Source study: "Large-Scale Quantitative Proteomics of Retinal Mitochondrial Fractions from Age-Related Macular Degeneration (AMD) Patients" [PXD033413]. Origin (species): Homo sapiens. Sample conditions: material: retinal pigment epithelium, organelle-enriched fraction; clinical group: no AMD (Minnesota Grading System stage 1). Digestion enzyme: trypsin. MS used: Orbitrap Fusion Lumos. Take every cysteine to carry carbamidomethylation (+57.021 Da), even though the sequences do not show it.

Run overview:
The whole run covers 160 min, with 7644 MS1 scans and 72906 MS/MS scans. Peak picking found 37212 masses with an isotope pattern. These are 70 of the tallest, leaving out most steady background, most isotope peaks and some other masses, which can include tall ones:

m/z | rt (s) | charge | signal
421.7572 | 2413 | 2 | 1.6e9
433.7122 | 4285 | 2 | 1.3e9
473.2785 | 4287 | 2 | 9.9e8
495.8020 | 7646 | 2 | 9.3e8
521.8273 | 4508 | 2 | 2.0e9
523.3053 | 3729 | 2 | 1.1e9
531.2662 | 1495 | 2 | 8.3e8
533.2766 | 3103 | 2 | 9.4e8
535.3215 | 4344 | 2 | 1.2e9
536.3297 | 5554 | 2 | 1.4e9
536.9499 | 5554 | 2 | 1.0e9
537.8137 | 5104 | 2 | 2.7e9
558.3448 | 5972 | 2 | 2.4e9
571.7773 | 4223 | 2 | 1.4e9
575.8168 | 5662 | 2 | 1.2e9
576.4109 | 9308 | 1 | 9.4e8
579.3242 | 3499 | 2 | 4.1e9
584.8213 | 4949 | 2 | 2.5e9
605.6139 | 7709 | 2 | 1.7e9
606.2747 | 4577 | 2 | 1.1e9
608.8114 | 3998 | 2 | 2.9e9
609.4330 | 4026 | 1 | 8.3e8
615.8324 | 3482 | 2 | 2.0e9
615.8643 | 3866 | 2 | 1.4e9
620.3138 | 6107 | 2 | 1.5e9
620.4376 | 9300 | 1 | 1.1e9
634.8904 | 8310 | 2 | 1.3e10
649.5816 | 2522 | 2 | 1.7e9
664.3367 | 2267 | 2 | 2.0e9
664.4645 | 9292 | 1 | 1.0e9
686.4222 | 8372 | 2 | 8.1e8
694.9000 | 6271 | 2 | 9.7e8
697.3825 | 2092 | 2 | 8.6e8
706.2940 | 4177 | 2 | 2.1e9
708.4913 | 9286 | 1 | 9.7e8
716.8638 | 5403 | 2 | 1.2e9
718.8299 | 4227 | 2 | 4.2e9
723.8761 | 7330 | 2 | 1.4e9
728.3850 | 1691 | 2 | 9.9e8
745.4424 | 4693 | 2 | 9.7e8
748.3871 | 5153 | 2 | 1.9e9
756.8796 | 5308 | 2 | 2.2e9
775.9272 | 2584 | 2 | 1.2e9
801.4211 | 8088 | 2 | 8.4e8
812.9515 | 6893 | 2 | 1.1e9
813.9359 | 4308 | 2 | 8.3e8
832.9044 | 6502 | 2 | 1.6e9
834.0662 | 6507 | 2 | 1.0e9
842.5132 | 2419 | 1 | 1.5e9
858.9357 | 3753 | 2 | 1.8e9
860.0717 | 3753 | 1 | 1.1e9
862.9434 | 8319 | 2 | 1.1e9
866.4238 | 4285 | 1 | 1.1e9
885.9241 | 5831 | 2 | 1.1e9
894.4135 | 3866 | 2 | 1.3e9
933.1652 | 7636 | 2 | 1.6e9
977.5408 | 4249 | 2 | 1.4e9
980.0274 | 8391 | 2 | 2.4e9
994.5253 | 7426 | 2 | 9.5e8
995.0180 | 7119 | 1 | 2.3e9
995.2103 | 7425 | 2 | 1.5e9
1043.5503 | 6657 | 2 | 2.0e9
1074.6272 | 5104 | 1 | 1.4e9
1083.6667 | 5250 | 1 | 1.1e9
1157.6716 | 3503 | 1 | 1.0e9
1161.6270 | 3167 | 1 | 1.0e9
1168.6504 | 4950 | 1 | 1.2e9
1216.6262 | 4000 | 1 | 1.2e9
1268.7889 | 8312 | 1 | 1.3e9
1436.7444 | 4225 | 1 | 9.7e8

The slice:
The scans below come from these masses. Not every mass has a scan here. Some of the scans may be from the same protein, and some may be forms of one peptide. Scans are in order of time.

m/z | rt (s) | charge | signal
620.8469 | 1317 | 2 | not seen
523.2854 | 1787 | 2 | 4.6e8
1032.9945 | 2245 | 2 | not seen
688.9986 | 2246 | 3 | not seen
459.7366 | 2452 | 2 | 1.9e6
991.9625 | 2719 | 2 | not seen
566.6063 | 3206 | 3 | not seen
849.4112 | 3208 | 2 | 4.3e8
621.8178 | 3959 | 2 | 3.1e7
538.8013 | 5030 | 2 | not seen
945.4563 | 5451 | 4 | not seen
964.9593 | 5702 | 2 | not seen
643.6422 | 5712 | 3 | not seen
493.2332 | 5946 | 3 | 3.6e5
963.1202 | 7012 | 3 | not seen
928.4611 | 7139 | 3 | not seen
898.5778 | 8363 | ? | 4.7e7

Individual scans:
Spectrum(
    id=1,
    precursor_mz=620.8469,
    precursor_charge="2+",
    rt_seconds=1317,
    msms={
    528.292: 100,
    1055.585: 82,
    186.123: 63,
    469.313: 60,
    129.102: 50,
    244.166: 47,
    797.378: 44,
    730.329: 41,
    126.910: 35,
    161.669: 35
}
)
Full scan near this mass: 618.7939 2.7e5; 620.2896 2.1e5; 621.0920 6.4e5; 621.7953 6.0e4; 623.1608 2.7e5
Likeliest peptide: GKPSSDTVPKPK, 90%
Source protein: DNA topoisomerase 2-beta (TOP2B, Q02880)
Peaks accounted for:
m/z 244.166: y2+
m/z 469.313: y4+
m/z 528.292: y10++
m/z 186.123: b2+
m/z 129.102: y1-H2O+

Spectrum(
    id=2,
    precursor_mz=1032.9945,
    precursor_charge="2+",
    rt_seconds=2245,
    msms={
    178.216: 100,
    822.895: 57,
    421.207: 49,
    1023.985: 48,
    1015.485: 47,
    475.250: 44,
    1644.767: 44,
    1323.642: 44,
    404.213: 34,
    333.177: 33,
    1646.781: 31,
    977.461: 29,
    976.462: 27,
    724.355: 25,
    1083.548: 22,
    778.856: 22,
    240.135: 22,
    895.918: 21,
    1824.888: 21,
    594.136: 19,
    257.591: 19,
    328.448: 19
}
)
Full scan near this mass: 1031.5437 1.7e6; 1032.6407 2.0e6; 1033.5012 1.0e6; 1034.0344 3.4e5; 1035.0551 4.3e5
Likeliest peptide: EKYPSHSFIGEESVAAGEK, 90%
Source protein: Inositol monophosphatase 1 (IMPA1, P29218)
Peaks accounted for:
m/z 333.177: y3+
m/z 404.213: y4+
m/z 475.250: y5+
m/z 1323.642: y13+
m/z 822.895: y16++
m/z 421.207: b3+
m/z 895.918: y17-NH3++
m/z 240.135: b2-H2O+
m/z 1023.985: precursor-H2O++

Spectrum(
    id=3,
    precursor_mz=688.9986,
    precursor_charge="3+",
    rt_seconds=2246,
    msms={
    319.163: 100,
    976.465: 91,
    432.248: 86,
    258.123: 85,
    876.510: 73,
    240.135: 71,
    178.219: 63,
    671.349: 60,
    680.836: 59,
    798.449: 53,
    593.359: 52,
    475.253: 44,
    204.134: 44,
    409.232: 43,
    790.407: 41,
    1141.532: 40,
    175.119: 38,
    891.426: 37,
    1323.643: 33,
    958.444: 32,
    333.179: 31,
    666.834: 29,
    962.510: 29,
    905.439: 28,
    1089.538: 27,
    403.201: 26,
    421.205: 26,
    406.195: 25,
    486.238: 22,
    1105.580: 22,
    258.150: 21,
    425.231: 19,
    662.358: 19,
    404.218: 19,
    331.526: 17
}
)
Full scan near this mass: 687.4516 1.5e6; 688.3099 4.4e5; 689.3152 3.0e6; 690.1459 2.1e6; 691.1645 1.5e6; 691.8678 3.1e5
The same neutral mass as scan 2, in a different charge state and at about the same time. Shared peaks include scan 2's b3+, y3+, y4+, y5+ and y13+.
Likeliest peptide: EKYPSHSFIGEESVAAGEK, 99%
Source protein: Inositol monophosphatase 1 (IMPA1, P29218)
Peaks accounted for:
m/z 333.179: y3+
m/z 404.218: y4+
m/z 475.253: y5+
m/z 790.407: y8+
m/z 1323.643: y13+
m/z 258.150: b2+
m/z 421.205: b3+
m/z 976.465: b8+
m/z 1089.538: b9+
m/z 240.135: b2-H2O+
m/z 403.201: b3-H2O+
m/z 406.195: b7-H2O++
m/z 958.444: b8-H2O+

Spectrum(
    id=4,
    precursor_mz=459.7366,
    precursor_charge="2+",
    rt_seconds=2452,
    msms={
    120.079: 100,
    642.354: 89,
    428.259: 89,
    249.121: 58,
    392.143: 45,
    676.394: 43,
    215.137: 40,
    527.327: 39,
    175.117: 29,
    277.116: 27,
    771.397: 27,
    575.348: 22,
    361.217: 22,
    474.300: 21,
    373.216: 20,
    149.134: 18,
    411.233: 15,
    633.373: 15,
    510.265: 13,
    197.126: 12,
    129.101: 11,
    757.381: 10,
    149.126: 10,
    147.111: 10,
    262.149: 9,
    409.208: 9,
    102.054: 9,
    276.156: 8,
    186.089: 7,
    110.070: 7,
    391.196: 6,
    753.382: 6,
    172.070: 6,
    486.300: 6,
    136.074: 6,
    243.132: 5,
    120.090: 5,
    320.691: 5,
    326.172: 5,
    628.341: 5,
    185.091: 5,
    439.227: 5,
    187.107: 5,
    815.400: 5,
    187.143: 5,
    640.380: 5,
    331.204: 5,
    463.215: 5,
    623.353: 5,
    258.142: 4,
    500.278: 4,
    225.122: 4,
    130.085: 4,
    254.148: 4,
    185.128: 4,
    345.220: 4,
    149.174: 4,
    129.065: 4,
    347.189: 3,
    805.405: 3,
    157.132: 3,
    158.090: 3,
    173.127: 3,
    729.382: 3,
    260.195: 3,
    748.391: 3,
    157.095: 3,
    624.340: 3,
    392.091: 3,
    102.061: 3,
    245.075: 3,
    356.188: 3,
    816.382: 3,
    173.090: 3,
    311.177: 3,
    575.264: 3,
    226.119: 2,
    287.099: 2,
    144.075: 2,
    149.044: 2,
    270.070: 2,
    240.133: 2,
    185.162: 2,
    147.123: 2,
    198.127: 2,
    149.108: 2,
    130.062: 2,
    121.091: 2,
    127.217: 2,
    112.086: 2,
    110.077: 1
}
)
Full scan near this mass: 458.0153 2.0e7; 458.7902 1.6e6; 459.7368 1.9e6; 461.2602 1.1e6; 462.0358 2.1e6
Likeliest peptide: FEDVPGVR, 99%
Source protein: Anion exchange protein 2 (SLC4A2, P04920)
Peaks accounted for:
m/z 175.117: y1+
m/z 331.204: y3+
m/z 428.259: y4+
m/z 527.327: y5+
m/z 642.354: y6+
m/z 771.397: y7+
m/z 277.116: b2+
m/z 392.143: b3+
m/z 158.090: y1-NH3+
m/z 411.233: y4-NH3+
m/z 624.340: y6-H2O+
m/z 753.382: y7-H2O+
m/z 249.121: a2+
m/z 129.101: internal GV-CO
m/z 157.095: internal GV
m/z 197.126: internal VP
m/z 245.075: internal ED
m/z 254.148: internal VPG
m/z 102.054: imm E
m/z 112.086: imm R-NH3
m/z 120.079: imm F

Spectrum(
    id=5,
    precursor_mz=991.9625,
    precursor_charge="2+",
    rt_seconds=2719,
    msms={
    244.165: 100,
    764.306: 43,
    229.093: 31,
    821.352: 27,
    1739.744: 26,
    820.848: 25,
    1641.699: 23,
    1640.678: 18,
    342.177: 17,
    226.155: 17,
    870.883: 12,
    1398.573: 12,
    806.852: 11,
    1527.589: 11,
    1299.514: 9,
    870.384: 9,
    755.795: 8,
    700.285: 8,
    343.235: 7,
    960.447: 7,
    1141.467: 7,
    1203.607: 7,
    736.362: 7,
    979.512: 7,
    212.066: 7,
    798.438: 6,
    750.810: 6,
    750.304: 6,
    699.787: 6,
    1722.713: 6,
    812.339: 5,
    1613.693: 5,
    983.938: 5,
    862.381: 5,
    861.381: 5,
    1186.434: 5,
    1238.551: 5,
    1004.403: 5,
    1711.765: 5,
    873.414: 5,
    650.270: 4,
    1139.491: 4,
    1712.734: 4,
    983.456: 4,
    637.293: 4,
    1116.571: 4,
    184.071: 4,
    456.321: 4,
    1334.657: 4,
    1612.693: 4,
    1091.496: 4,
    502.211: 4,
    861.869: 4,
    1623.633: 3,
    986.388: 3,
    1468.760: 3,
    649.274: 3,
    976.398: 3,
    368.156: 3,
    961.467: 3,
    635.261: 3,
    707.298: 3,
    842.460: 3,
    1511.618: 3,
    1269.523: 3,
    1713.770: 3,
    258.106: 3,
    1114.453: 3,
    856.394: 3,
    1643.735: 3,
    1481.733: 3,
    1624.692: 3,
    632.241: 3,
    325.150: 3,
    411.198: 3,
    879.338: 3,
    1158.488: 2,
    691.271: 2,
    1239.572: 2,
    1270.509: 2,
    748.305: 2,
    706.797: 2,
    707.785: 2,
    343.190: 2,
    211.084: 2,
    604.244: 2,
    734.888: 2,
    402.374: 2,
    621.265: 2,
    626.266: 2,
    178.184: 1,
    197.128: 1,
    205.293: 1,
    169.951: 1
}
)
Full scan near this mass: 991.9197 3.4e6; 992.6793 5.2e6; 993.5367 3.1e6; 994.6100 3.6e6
Likeliest peptide: NNICFMSHHQEELVPK, 99%
Source protein: Solute carrier family 2, facilitated glucose transporter member 12 (SLC2A12, Q8TD20)
Peaks accounted for:
m/z 244.165: y2+
m/z 343.235: y3+
m/z 456.321: y4+
m/z 842.460: y7+
m/z 979.512: y8+
m/z 1116.571: y9+
m/z 1203.607: y10+
m/z 1334.657: y11+
m/z 1481.733: y12+
m/z 229.093: b2+
m/z 342.177: b3+
m/z 502.211: b4+
m/z 649.274: b5+
m/z 1004.403: b8+
m/z 1141.467: b9+
m/z 1269.523: b10+
m/z 635.261: b10++
m/z 1398.573: b11+
m/z 699.787: b11++
m/z 1527.589: b12+
m/z 764.306: b12++
m/z 1640.678: b13+
m/z 820.848: b13++
m/z 1739.744: b14+
m/z 870.384: b14++
m/z 226.155: y2-H2O+
m/z 211.084: b2-H2O+
m/z 212.066: b2-NH3+
m/z 325.150: b3-NH3+
m/z 632.241: b5-NH3+
m/z 986.388: b8-H2O+
m/z 626.266: b10-H2O++
m/z 691.271: b11-NH3++
m/z 755.795: b12-NH3++
m/z 812.339: b13-NH3++
m/z 1722.713: b14-NH3+
m/z 861.381: b14-H2O++
m/z 861.869: b14-NH3++
m/z 1612.693: a13+
m/z 1711.765: a14+
m/z 983.456: precursor-NH3++
m/z 197.128: internal VP
m/z 258.106: internal QE
m/z 700.285: b11++ M+1
m/z 821.352: b13++ M+1
m/z 870.883: b14++ M+1
m/z 1613.693: a13+ M+1

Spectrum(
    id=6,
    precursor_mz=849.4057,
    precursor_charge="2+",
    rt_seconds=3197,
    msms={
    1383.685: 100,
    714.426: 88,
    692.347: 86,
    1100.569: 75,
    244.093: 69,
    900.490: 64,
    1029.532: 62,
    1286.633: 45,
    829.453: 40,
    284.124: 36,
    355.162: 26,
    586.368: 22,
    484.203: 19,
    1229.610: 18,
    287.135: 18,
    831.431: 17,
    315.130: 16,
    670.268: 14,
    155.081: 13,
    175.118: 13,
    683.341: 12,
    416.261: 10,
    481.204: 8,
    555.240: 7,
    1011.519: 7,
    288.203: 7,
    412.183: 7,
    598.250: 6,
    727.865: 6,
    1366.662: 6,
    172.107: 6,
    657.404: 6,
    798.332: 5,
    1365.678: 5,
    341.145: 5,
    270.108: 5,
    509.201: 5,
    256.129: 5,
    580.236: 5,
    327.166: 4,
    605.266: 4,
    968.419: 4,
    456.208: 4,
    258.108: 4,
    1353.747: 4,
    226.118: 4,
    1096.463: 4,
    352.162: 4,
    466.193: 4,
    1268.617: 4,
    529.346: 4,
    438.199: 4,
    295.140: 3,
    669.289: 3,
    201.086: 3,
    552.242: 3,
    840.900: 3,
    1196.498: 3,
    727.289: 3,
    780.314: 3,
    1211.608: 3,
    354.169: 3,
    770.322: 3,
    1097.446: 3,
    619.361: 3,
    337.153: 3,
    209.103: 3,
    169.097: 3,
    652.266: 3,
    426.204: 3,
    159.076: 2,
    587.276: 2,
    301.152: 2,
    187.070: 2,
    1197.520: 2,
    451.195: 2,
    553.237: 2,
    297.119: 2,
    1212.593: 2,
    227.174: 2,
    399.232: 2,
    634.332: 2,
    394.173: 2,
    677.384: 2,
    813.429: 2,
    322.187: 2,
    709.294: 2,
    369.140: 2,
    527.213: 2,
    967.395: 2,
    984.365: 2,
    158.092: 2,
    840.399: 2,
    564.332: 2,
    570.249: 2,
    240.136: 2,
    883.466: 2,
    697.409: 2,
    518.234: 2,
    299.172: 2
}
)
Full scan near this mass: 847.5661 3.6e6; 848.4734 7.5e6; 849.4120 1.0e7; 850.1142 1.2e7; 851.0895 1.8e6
Likeliest peptide: AGDAPGEAEADGAGLQLR, 99%
Source protein: Monocarboxylate transporter 3 (SLC16A8, O95907)
Peaks accounted for:
m/z 175.118: y1+
m/z 288.203: y2+
m/z 416.261: y3+
m/z 529.346: y4+
m/z 586.368: y5+
m/z 657.404: y6+
m/z 714.426: y7+
m/z 829.453: y8+
m/z 900.490: y9+
m/z 1029.532: y10+
m/z 1100.569: y11+
m/z 1229.610: y12+
m/z 1286.633: y13+
m/z 1383.685: y14+
m/z 692.347: y14++
m/z 727.865: y15++
m/z 244.093: b3+
m/z 315.130: b4+
m/z 412.183: b5+
m/z 598.250: b7+
m/z 669.289: b8+
m/z 798.332: b9+
m/z 158.092: y1-NH3+
m/z 399.232: y3-NH3+
m/z 883.466: y9-NH3+
m/z 1011.519: y10-H2O+
m/z 1211.608: y12-H2O+
m/z 1212.593: y12-NH3+
m/z 1268.617: y13-H2O+
m/z 1365.678: y14-H2O+
m/z 1366.662: y14-NH3+
m/z 683.341: y14-H2O++
m/z 297.119: b4-H2O+
m/z 394.173: b5-H2O+
m/z 451.195: b6-H2O+
m/z 580.236: b7-H2O+
m/z 780.314: b9-H2O+
m/z 287.135: a4+
m/z 570.249: a7+
m/z 840.399: precursor-H2O++
m/z 840.900: precursor-NH3++
m/z 155.081: internal PG
m/z 159.076: internal DA-CO
m/z 169.097: internal AP
m/z 187.070: internal DA
m/z 201.086: internal EA
m/z 226.118: internal APG
m/z 258.108: internal GEA
m/z 284.124: internal DAP
m/z 299.172: internal GLQ
m/z 341.145: internal GDAP
m/z 355.162: internal APGE
m/z 484.203: internal PGEAE
m/z 555.240: internal PGEAEA

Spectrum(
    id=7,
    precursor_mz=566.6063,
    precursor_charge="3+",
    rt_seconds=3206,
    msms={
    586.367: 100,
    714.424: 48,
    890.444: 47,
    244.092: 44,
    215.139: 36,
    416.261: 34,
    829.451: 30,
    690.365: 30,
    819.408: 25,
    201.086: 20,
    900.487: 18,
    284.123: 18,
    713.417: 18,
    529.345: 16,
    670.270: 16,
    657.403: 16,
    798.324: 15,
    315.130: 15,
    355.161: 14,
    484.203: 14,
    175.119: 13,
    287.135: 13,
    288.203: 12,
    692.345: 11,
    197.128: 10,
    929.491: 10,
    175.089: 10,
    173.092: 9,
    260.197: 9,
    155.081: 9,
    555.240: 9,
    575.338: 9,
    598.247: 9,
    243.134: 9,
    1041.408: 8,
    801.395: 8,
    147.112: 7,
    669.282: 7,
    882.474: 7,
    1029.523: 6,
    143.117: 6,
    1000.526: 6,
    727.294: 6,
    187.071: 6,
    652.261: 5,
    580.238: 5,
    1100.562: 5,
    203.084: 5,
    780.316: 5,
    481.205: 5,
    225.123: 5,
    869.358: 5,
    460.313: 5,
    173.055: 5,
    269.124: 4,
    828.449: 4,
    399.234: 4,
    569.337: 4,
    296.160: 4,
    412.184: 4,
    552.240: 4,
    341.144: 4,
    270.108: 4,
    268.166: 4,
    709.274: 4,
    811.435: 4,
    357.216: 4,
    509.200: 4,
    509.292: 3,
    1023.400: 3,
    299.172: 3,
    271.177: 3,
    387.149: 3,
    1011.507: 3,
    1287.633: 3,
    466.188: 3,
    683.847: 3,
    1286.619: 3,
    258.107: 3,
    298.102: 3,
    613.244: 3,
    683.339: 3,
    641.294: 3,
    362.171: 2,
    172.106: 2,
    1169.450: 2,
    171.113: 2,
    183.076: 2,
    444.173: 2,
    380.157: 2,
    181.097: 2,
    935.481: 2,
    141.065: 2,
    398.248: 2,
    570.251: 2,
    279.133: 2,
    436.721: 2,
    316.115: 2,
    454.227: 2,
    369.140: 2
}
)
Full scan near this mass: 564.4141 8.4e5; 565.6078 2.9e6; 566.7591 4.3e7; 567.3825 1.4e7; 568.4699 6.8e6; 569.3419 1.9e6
The same neutral mass as scan 6, in a different charge state and at about the same time. Recurring here: that scan's y6+, y7+, y8+, y9+, y10+, y11+, y13+ and y14++.
Likeliest peptide: AGDAPGEAEADGAGLQLR, 99%
Source protein: Monocarboxylate transporter 3 (SLC16A8, O95907)
Peaks accounted for:
m/z 175.119: y1+
m/z 288.203: y2+
m/z 416.261: y3+
m/z 529.345: y4+
m/z 586.367: y5+
m/z 657.403: y6+
m/z 714.424: y7+
m/z 829.451: y8+
m/z 900.487: y9+
m/z 1029.523: y10+
m/z 1100.562: y11+
m/z 1286.619: y13+
m/z 692.345: y14++
m/z 244.092: b3+
m/z 315.130: b4+
m/z 412.184: b5+
m/z 598.247: b7+
m/z 669.282: b8+
m/z 798.324: b9+
m/z 869.358: b10+
m/z 1041.408: b12+
m/z 271.177: y2-NH3+
m/z 398.248: y3-H2O+
m/z 399.234: y3-NH3+
m/z 569.337: y5-NH3+
m/z 811.435: y8-H2O+
m/z 882.474: y9-H2O+
m/z 683.339: y14-H2O++
m/z 580.238: b7-H2O+
m/z 780.316: b9-H2O+
m/z 1023.400: b12-H2O+
m/z 287.135: a4+
m/z 570.251: a7+
m/z 143.117: internal GL-CO
m/z 155.081: internal PG
m/z 171.113: internal GL
m/z 173.055: internal GD
m/z 173.092: internal EA-CO
m/z 183.076: internal EA-H2O
m/z 187.071: internal DA
m/z 201.086: internal EA
m/z 258.107: internal GEA
m/z 284.123: internal DAP
m/z 298.102: internal EAD-H2O
m/z 299.172: internal GLQ
m/z 316.115: internal EAD
m/z 341.144: internal GDAP
m/z 355.161: internal APGE
m/z 387.149: internal GEAE
m/z 484.203: internal PGEAE
m/z 555.240: internal PGEAEA
m/z 683.847: y14-H2O++ M+1
m/z 1287.633: y13+ M+1
Likely also present: ELAEDDSILK (2+), giving y1+ 147.112, b2+ 243.134, y2+ 260.197, y4+ 460.313, y5+ 575.338, y6+ 690.365, y7+ 819.408, y8+ 890.444

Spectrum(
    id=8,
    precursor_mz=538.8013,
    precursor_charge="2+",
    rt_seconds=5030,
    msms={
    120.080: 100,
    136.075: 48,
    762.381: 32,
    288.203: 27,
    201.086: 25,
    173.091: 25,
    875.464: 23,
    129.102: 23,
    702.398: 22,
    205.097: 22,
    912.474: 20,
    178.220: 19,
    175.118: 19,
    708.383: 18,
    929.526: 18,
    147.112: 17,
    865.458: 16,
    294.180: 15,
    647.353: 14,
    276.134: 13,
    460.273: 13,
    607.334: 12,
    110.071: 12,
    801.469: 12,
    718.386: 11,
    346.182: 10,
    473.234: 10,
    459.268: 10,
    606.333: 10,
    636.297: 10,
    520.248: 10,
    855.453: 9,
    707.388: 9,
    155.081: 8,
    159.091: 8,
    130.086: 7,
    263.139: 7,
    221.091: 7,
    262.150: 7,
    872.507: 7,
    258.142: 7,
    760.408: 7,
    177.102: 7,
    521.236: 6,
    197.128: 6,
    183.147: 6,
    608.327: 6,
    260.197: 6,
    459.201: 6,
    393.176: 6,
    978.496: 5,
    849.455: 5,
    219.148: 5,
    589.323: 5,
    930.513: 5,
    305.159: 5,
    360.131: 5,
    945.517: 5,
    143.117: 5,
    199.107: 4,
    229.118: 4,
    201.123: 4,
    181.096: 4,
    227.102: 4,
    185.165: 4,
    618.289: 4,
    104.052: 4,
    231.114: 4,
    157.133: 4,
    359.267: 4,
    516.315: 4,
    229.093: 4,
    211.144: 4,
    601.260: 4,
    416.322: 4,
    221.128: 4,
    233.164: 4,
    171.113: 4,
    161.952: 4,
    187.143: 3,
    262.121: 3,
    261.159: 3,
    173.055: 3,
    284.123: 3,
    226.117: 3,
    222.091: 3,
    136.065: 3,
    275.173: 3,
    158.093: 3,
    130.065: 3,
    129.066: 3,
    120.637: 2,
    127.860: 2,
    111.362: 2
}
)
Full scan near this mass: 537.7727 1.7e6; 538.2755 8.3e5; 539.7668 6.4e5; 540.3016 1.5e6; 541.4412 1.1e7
Likeliest peptide: FGAVLEALEK, 99%
Source protein: Coiled-coil and C2 domain-containing protein 1B (CC2D1B, Q5T0F9)
Peaks accounted for:
m/z 147.112: y1+
m/z 460.273: y4+
m/z 589.323: y5+
m/z 702.398: y6+
m/z 801.469: y7+
m/z 872.507: y8+
m/z 929.526: y9+
m/z 205.097: b2+
m/z 276.134: b3+
m/z 129.102: y1-H2O+
m/z 130.086: y1-NH3+
m/z 258.142: y2-H2O+
m/z 912.474: b9-H2O+
m/z 177.102: a2+
m/z 120.080: imm F
Likely also present: DKTQYIFNNMVLK (3+), giving y2+ 260.197, y3+ 359.267, b4+ 473.234, b5+ 636.297, y6+ 718.386, y7+ 865.458

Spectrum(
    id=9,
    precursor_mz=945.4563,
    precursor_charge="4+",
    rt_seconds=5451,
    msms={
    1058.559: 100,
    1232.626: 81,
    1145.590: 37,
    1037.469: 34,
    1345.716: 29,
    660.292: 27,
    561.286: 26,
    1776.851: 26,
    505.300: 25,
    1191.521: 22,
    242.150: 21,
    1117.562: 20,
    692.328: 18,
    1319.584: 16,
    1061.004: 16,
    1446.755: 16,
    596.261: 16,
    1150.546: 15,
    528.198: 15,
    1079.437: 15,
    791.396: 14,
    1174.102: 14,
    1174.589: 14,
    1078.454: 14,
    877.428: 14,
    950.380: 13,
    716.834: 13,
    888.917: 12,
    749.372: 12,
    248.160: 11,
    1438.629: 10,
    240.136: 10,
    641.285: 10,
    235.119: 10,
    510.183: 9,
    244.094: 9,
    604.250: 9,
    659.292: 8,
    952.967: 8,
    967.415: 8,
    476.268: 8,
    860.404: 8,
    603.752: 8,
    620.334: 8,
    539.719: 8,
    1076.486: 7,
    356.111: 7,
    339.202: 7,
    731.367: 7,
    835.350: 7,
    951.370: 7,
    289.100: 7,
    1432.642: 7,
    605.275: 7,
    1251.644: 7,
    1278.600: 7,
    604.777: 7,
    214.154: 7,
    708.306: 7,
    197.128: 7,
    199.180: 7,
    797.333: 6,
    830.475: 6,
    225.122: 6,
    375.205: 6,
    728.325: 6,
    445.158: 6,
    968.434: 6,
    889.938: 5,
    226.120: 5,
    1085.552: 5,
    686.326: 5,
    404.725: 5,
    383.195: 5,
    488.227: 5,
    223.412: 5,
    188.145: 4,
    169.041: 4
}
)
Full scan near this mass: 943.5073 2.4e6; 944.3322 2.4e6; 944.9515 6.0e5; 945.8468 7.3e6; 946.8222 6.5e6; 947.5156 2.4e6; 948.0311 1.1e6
Likeliest peptide: LQPHPMDEQDQLLLSEKPQLCQLCQEDGSLTK, 99%
Source protein: Isoform 3 of Protein RUFY3 (RUFY3, Q7L099-3) (or a close relative)
Peaks accounted for:
m/z 248.160: y2+
m/z 505.300: y5+
m/z 620.334: y6+
m/z 749.372: y7+
m/z 877.428: y8+
m/z 1037.469: y9+
m/z 1150.546: y10+
m/z 1278.600: y11+
m/z 1438.629: y12+
m/z 1776.851: y15+
m/z 888.917: y15++
m/z 952.967: y16++
m/z 1061.004: y18++
m/z 1117.562: y19++
m/z 1174.102: y20++
m/z 242.150: b2+
m/z 339.202: b3+
m/z 476.268: b4+
m/z 1076.486: b9+
m/z 1191.521: b10+
m/z 596.261: b10++
m/z 1319.584: b11+
m/z 660.292: b11++
m/z 1432.642: b12+
m/z 716.834: b12++
m/z 731.367: y7-H2O+
m/z 860.404: y8-NH3+
m/z 225.122: b2-NH3+
m/z 708.306: b12-NH3++
m/z 214.154: a2+
Likely also present: EEDATLSSPAVVMPTMGR (2+), giving b4+ 445.158, y5+ 561.286, b6+ 659.292, y6+ 692.328, y7+ 791.396, y10+ 1058.559, y11+ 1145.590, y12+ 1232.626, y14+ 1446.755

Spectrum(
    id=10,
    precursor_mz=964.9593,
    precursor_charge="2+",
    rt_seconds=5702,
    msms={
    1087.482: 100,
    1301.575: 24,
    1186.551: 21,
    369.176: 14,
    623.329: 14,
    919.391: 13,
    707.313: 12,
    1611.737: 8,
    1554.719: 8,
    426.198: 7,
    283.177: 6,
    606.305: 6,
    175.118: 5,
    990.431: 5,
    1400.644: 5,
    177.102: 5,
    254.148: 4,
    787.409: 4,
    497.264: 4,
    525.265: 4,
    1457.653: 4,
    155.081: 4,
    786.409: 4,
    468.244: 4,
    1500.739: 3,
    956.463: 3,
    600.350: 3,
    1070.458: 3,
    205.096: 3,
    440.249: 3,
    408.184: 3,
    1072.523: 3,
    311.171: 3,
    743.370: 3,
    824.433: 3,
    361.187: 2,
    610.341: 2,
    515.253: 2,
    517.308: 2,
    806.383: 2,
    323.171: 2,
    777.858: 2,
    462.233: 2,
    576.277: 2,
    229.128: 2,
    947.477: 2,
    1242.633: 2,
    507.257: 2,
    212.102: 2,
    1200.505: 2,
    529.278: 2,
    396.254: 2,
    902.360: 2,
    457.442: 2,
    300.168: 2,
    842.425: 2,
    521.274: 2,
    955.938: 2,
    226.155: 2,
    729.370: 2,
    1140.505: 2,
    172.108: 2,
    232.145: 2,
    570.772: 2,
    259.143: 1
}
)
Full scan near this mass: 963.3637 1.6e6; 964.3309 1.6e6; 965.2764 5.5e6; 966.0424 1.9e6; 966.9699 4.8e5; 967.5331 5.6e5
Likeliest peptide: GFIGPGVDVPAPDMNTGER, 99%
Source protein: Glutamate dehydrogenase 2, mitochondrial (GLUD2, P49448)
Peaks accounted for:
m/z 175.118: y1+
m/z 361.187: y3+
m/z 462.233: y4+
m/z 576.277: y5+
m/z 707.313: y6+
m/z 919.391: y8+
m/z 990.431: y9+
m/z 1087.482: y10+
m/z 1186.551: y11+
m/z 1301.575: y12+
m/z 1400.644: y13+
m/z 1457.653: y14+
m/z 1554.719: y15+
m/z 777.858: y15++
m/z 1611.737: y16+
m/z 806.383: y16++
m/z 205.096: b2+
m/z 529.278: b6+
m/z 743.370: b8+
m/z 902.360: y8-NH3+
m/z 1070.458: y10-NH3+
m/z 300.168: b3-H2O+
m/z 610.341: b7-H2O+
m/z 824.433: b9-H2O+
m/z 177.102: a2+
m/z 155.081: internal GP
m/z 212.102: internal GPG
m/z 254.148: internal PGV
m/z 311.171: internal GPGV
m/z 369.176: internal PGVD
m/z 468.244: internal PGVDV

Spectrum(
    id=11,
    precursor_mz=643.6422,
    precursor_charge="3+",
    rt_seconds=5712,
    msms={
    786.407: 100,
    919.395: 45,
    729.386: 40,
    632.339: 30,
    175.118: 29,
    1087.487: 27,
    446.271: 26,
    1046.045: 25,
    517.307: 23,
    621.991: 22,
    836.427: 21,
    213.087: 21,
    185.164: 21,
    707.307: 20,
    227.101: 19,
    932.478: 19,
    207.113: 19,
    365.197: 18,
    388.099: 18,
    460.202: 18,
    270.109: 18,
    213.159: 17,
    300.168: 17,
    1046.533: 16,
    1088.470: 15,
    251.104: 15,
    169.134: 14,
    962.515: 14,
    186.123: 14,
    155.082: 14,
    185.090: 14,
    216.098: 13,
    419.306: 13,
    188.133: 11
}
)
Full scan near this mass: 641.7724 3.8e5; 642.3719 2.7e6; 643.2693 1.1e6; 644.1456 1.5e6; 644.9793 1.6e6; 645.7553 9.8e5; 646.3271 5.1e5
Same neutral mass as scan 10, at another charge and at about the same time. The peaks in common include scan 10's y1+, y6+, y8+ and y10+.
Likeliest peptide: GFIGPGVDVPAPDMNTGER, 60%
Source protein: Glutamate dehydrogenase 2, mitochondrial (GLUD2, P49448), if the peptide is right
Peaks accounted for:
m/z 175.118: y1+
m/z 707.307: y6+
m/z 919.395: y8+
m/z 460.202: y8++
m/z 1087.487: y10+
m/z 300.168: b3-H2O+

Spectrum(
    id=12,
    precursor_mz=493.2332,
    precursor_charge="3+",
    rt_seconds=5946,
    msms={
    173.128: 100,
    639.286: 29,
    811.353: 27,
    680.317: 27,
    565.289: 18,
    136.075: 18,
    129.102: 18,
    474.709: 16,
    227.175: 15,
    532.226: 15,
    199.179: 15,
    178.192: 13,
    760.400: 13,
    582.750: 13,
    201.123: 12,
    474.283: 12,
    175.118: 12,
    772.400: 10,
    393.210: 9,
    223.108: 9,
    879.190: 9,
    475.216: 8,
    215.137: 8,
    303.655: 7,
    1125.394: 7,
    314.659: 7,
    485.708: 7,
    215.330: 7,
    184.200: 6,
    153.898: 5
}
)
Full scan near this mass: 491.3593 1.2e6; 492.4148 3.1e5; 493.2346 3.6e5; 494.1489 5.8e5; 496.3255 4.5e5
Likeliest peptide: SLLTDHMDFWGR, 99%
Source protein: UDP-glucuronosyltransferase 3A2 (UGT3A2, Q3SY77) (or a close relative)
Peaks accounted for:
m/z 175.118: y1+
m/z 565.289: y4+
m/z 680.317: y5+
m/z 811.353: y6+
m/z 474.709: y7++
m/z 532.226: y8++
m/z 582.750: y9++
m/z 639.286: y10++
m/z 201.123: b2+
m/z 173.128: a2+
m/z 199.179: internal LL-CO
m/z 215.137: internal LT
m/z 227.175: internal LL

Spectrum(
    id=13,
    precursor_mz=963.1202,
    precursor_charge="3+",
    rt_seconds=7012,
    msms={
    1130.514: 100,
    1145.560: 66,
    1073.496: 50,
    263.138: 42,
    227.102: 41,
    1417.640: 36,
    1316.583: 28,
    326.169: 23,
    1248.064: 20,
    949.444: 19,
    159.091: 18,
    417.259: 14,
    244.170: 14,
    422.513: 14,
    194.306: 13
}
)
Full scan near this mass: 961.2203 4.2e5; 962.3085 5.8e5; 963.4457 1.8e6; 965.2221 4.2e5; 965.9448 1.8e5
Likeliest peptide: GGPAEVVHDSPVPEVTWGPEDEELWR, 60%
Source protein: Sterol regulatory element-binding protein cleavage-activating protein (SCAP, Q12770), if the peptide is right
Peaks accounted for:
m/z 1073.496: y8+
m/z 1130.514: y9+
m/z 1316.583: y10+
m/z 1417.640: y11+
m/z 949.444: b10+
m/z 1145.560: b12+
m/z 227.102: internal PE
m/z 326.169: internal VPE
m/z 159.091: imm W

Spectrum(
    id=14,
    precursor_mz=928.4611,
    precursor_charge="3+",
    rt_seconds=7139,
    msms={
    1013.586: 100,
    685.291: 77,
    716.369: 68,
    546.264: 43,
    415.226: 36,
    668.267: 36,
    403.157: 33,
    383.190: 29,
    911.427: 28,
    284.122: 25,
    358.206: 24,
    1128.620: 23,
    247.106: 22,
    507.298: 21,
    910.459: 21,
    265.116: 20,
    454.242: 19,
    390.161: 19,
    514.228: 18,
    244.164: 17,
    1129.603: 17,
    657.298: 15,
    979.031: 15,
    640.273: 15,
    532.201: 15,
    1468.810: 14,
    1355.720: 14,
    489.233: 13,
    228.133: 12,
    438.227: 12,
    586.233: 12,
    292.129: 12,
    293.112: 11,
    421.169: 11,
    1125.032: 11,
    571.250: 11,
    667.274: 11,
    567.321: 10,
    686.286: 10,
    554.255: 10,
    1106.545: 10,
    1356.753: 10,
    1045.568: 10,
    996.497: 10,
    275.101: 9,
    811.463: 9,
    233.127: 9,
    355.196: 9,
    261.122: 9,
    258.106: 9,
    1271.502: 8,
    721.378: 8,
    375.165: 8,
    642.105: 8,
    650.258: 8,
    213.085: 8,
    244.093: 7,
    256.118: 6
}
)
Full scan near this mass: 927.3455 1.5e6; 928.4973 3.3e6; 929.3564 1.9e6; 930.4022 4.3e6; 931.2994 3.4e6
Likeliest peptide: EYQEYNPYEVLNLDPGATVAEIKK, 90%
Source protein: Translocation protein SEC63 homolog (SEC63, Q9UGP8)
Peaks accounted for:
m/z 1013.586: y10+
m/z 507.298: y10++
m/z 1128.620: y11+
m/z 1355.720: y13+
m/z 1468.810: y14+
m/z 979.031: y18++
m/z 293.112: b2+
m/z 421.169: b3+
m/z 275.101: b2-H2O+
m/z 403.157: b3-H2O+
m/z 532.201: b4-H2O+
m/z 265.116: a2+
m/z 375.165: internal YNP
m/z 383.190: internal LDPG
m/z 390.161: internal PYE
m/z 489.233: internal PYEV

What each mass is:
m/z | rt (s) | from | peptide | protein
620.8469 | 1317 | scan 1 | GKPSSDTVPKPK | TOP2B
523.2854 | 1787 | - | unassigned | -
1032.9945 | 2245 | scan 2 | EKYPSHSFIGEESVAAGEK | IMPA1
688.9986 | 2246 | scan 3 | EKYPSHSFIGEESVAAGEK | IMPA1
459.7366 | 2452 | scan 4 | FEDVPGVR | SLC4A2
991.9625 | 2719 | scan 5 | NNICFMSHHQEELVPK | SLC2A12
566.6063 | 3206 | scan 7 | AGDAPGEAEADGAGLQLR | SLC16A8
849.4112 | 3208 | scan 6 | AGDAPGEAEADGAGLQLR | SLC16A8
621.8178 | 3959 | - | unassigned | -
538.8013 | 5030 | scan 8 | FGAVLEALEK | CC2D1B
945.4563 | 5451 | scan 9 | LQPHPMDEQDQLLLSEKPQLCQLCQEDGSLTK | RUFY3 (or a close relative)
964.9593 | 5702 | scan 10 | GFIGPGVDVPAPDMNTGER | GLUD2
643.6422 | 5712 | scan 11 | GFIGPGVDVPAPDMNTGER (uncertain) | GLUD2, if the peptide is right
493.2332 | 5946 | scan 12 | SLLTDHMDFWGR | UGT3A2 (or a close relative)
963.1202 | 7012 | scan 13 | GGPAEVVHDSPVPEVTWGPEDEELWR (uncertain) | SCAP, if the peptide is right
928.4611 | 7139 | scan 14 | EYQEYNPYEVLNLDPGATVAEIKK | SEC63
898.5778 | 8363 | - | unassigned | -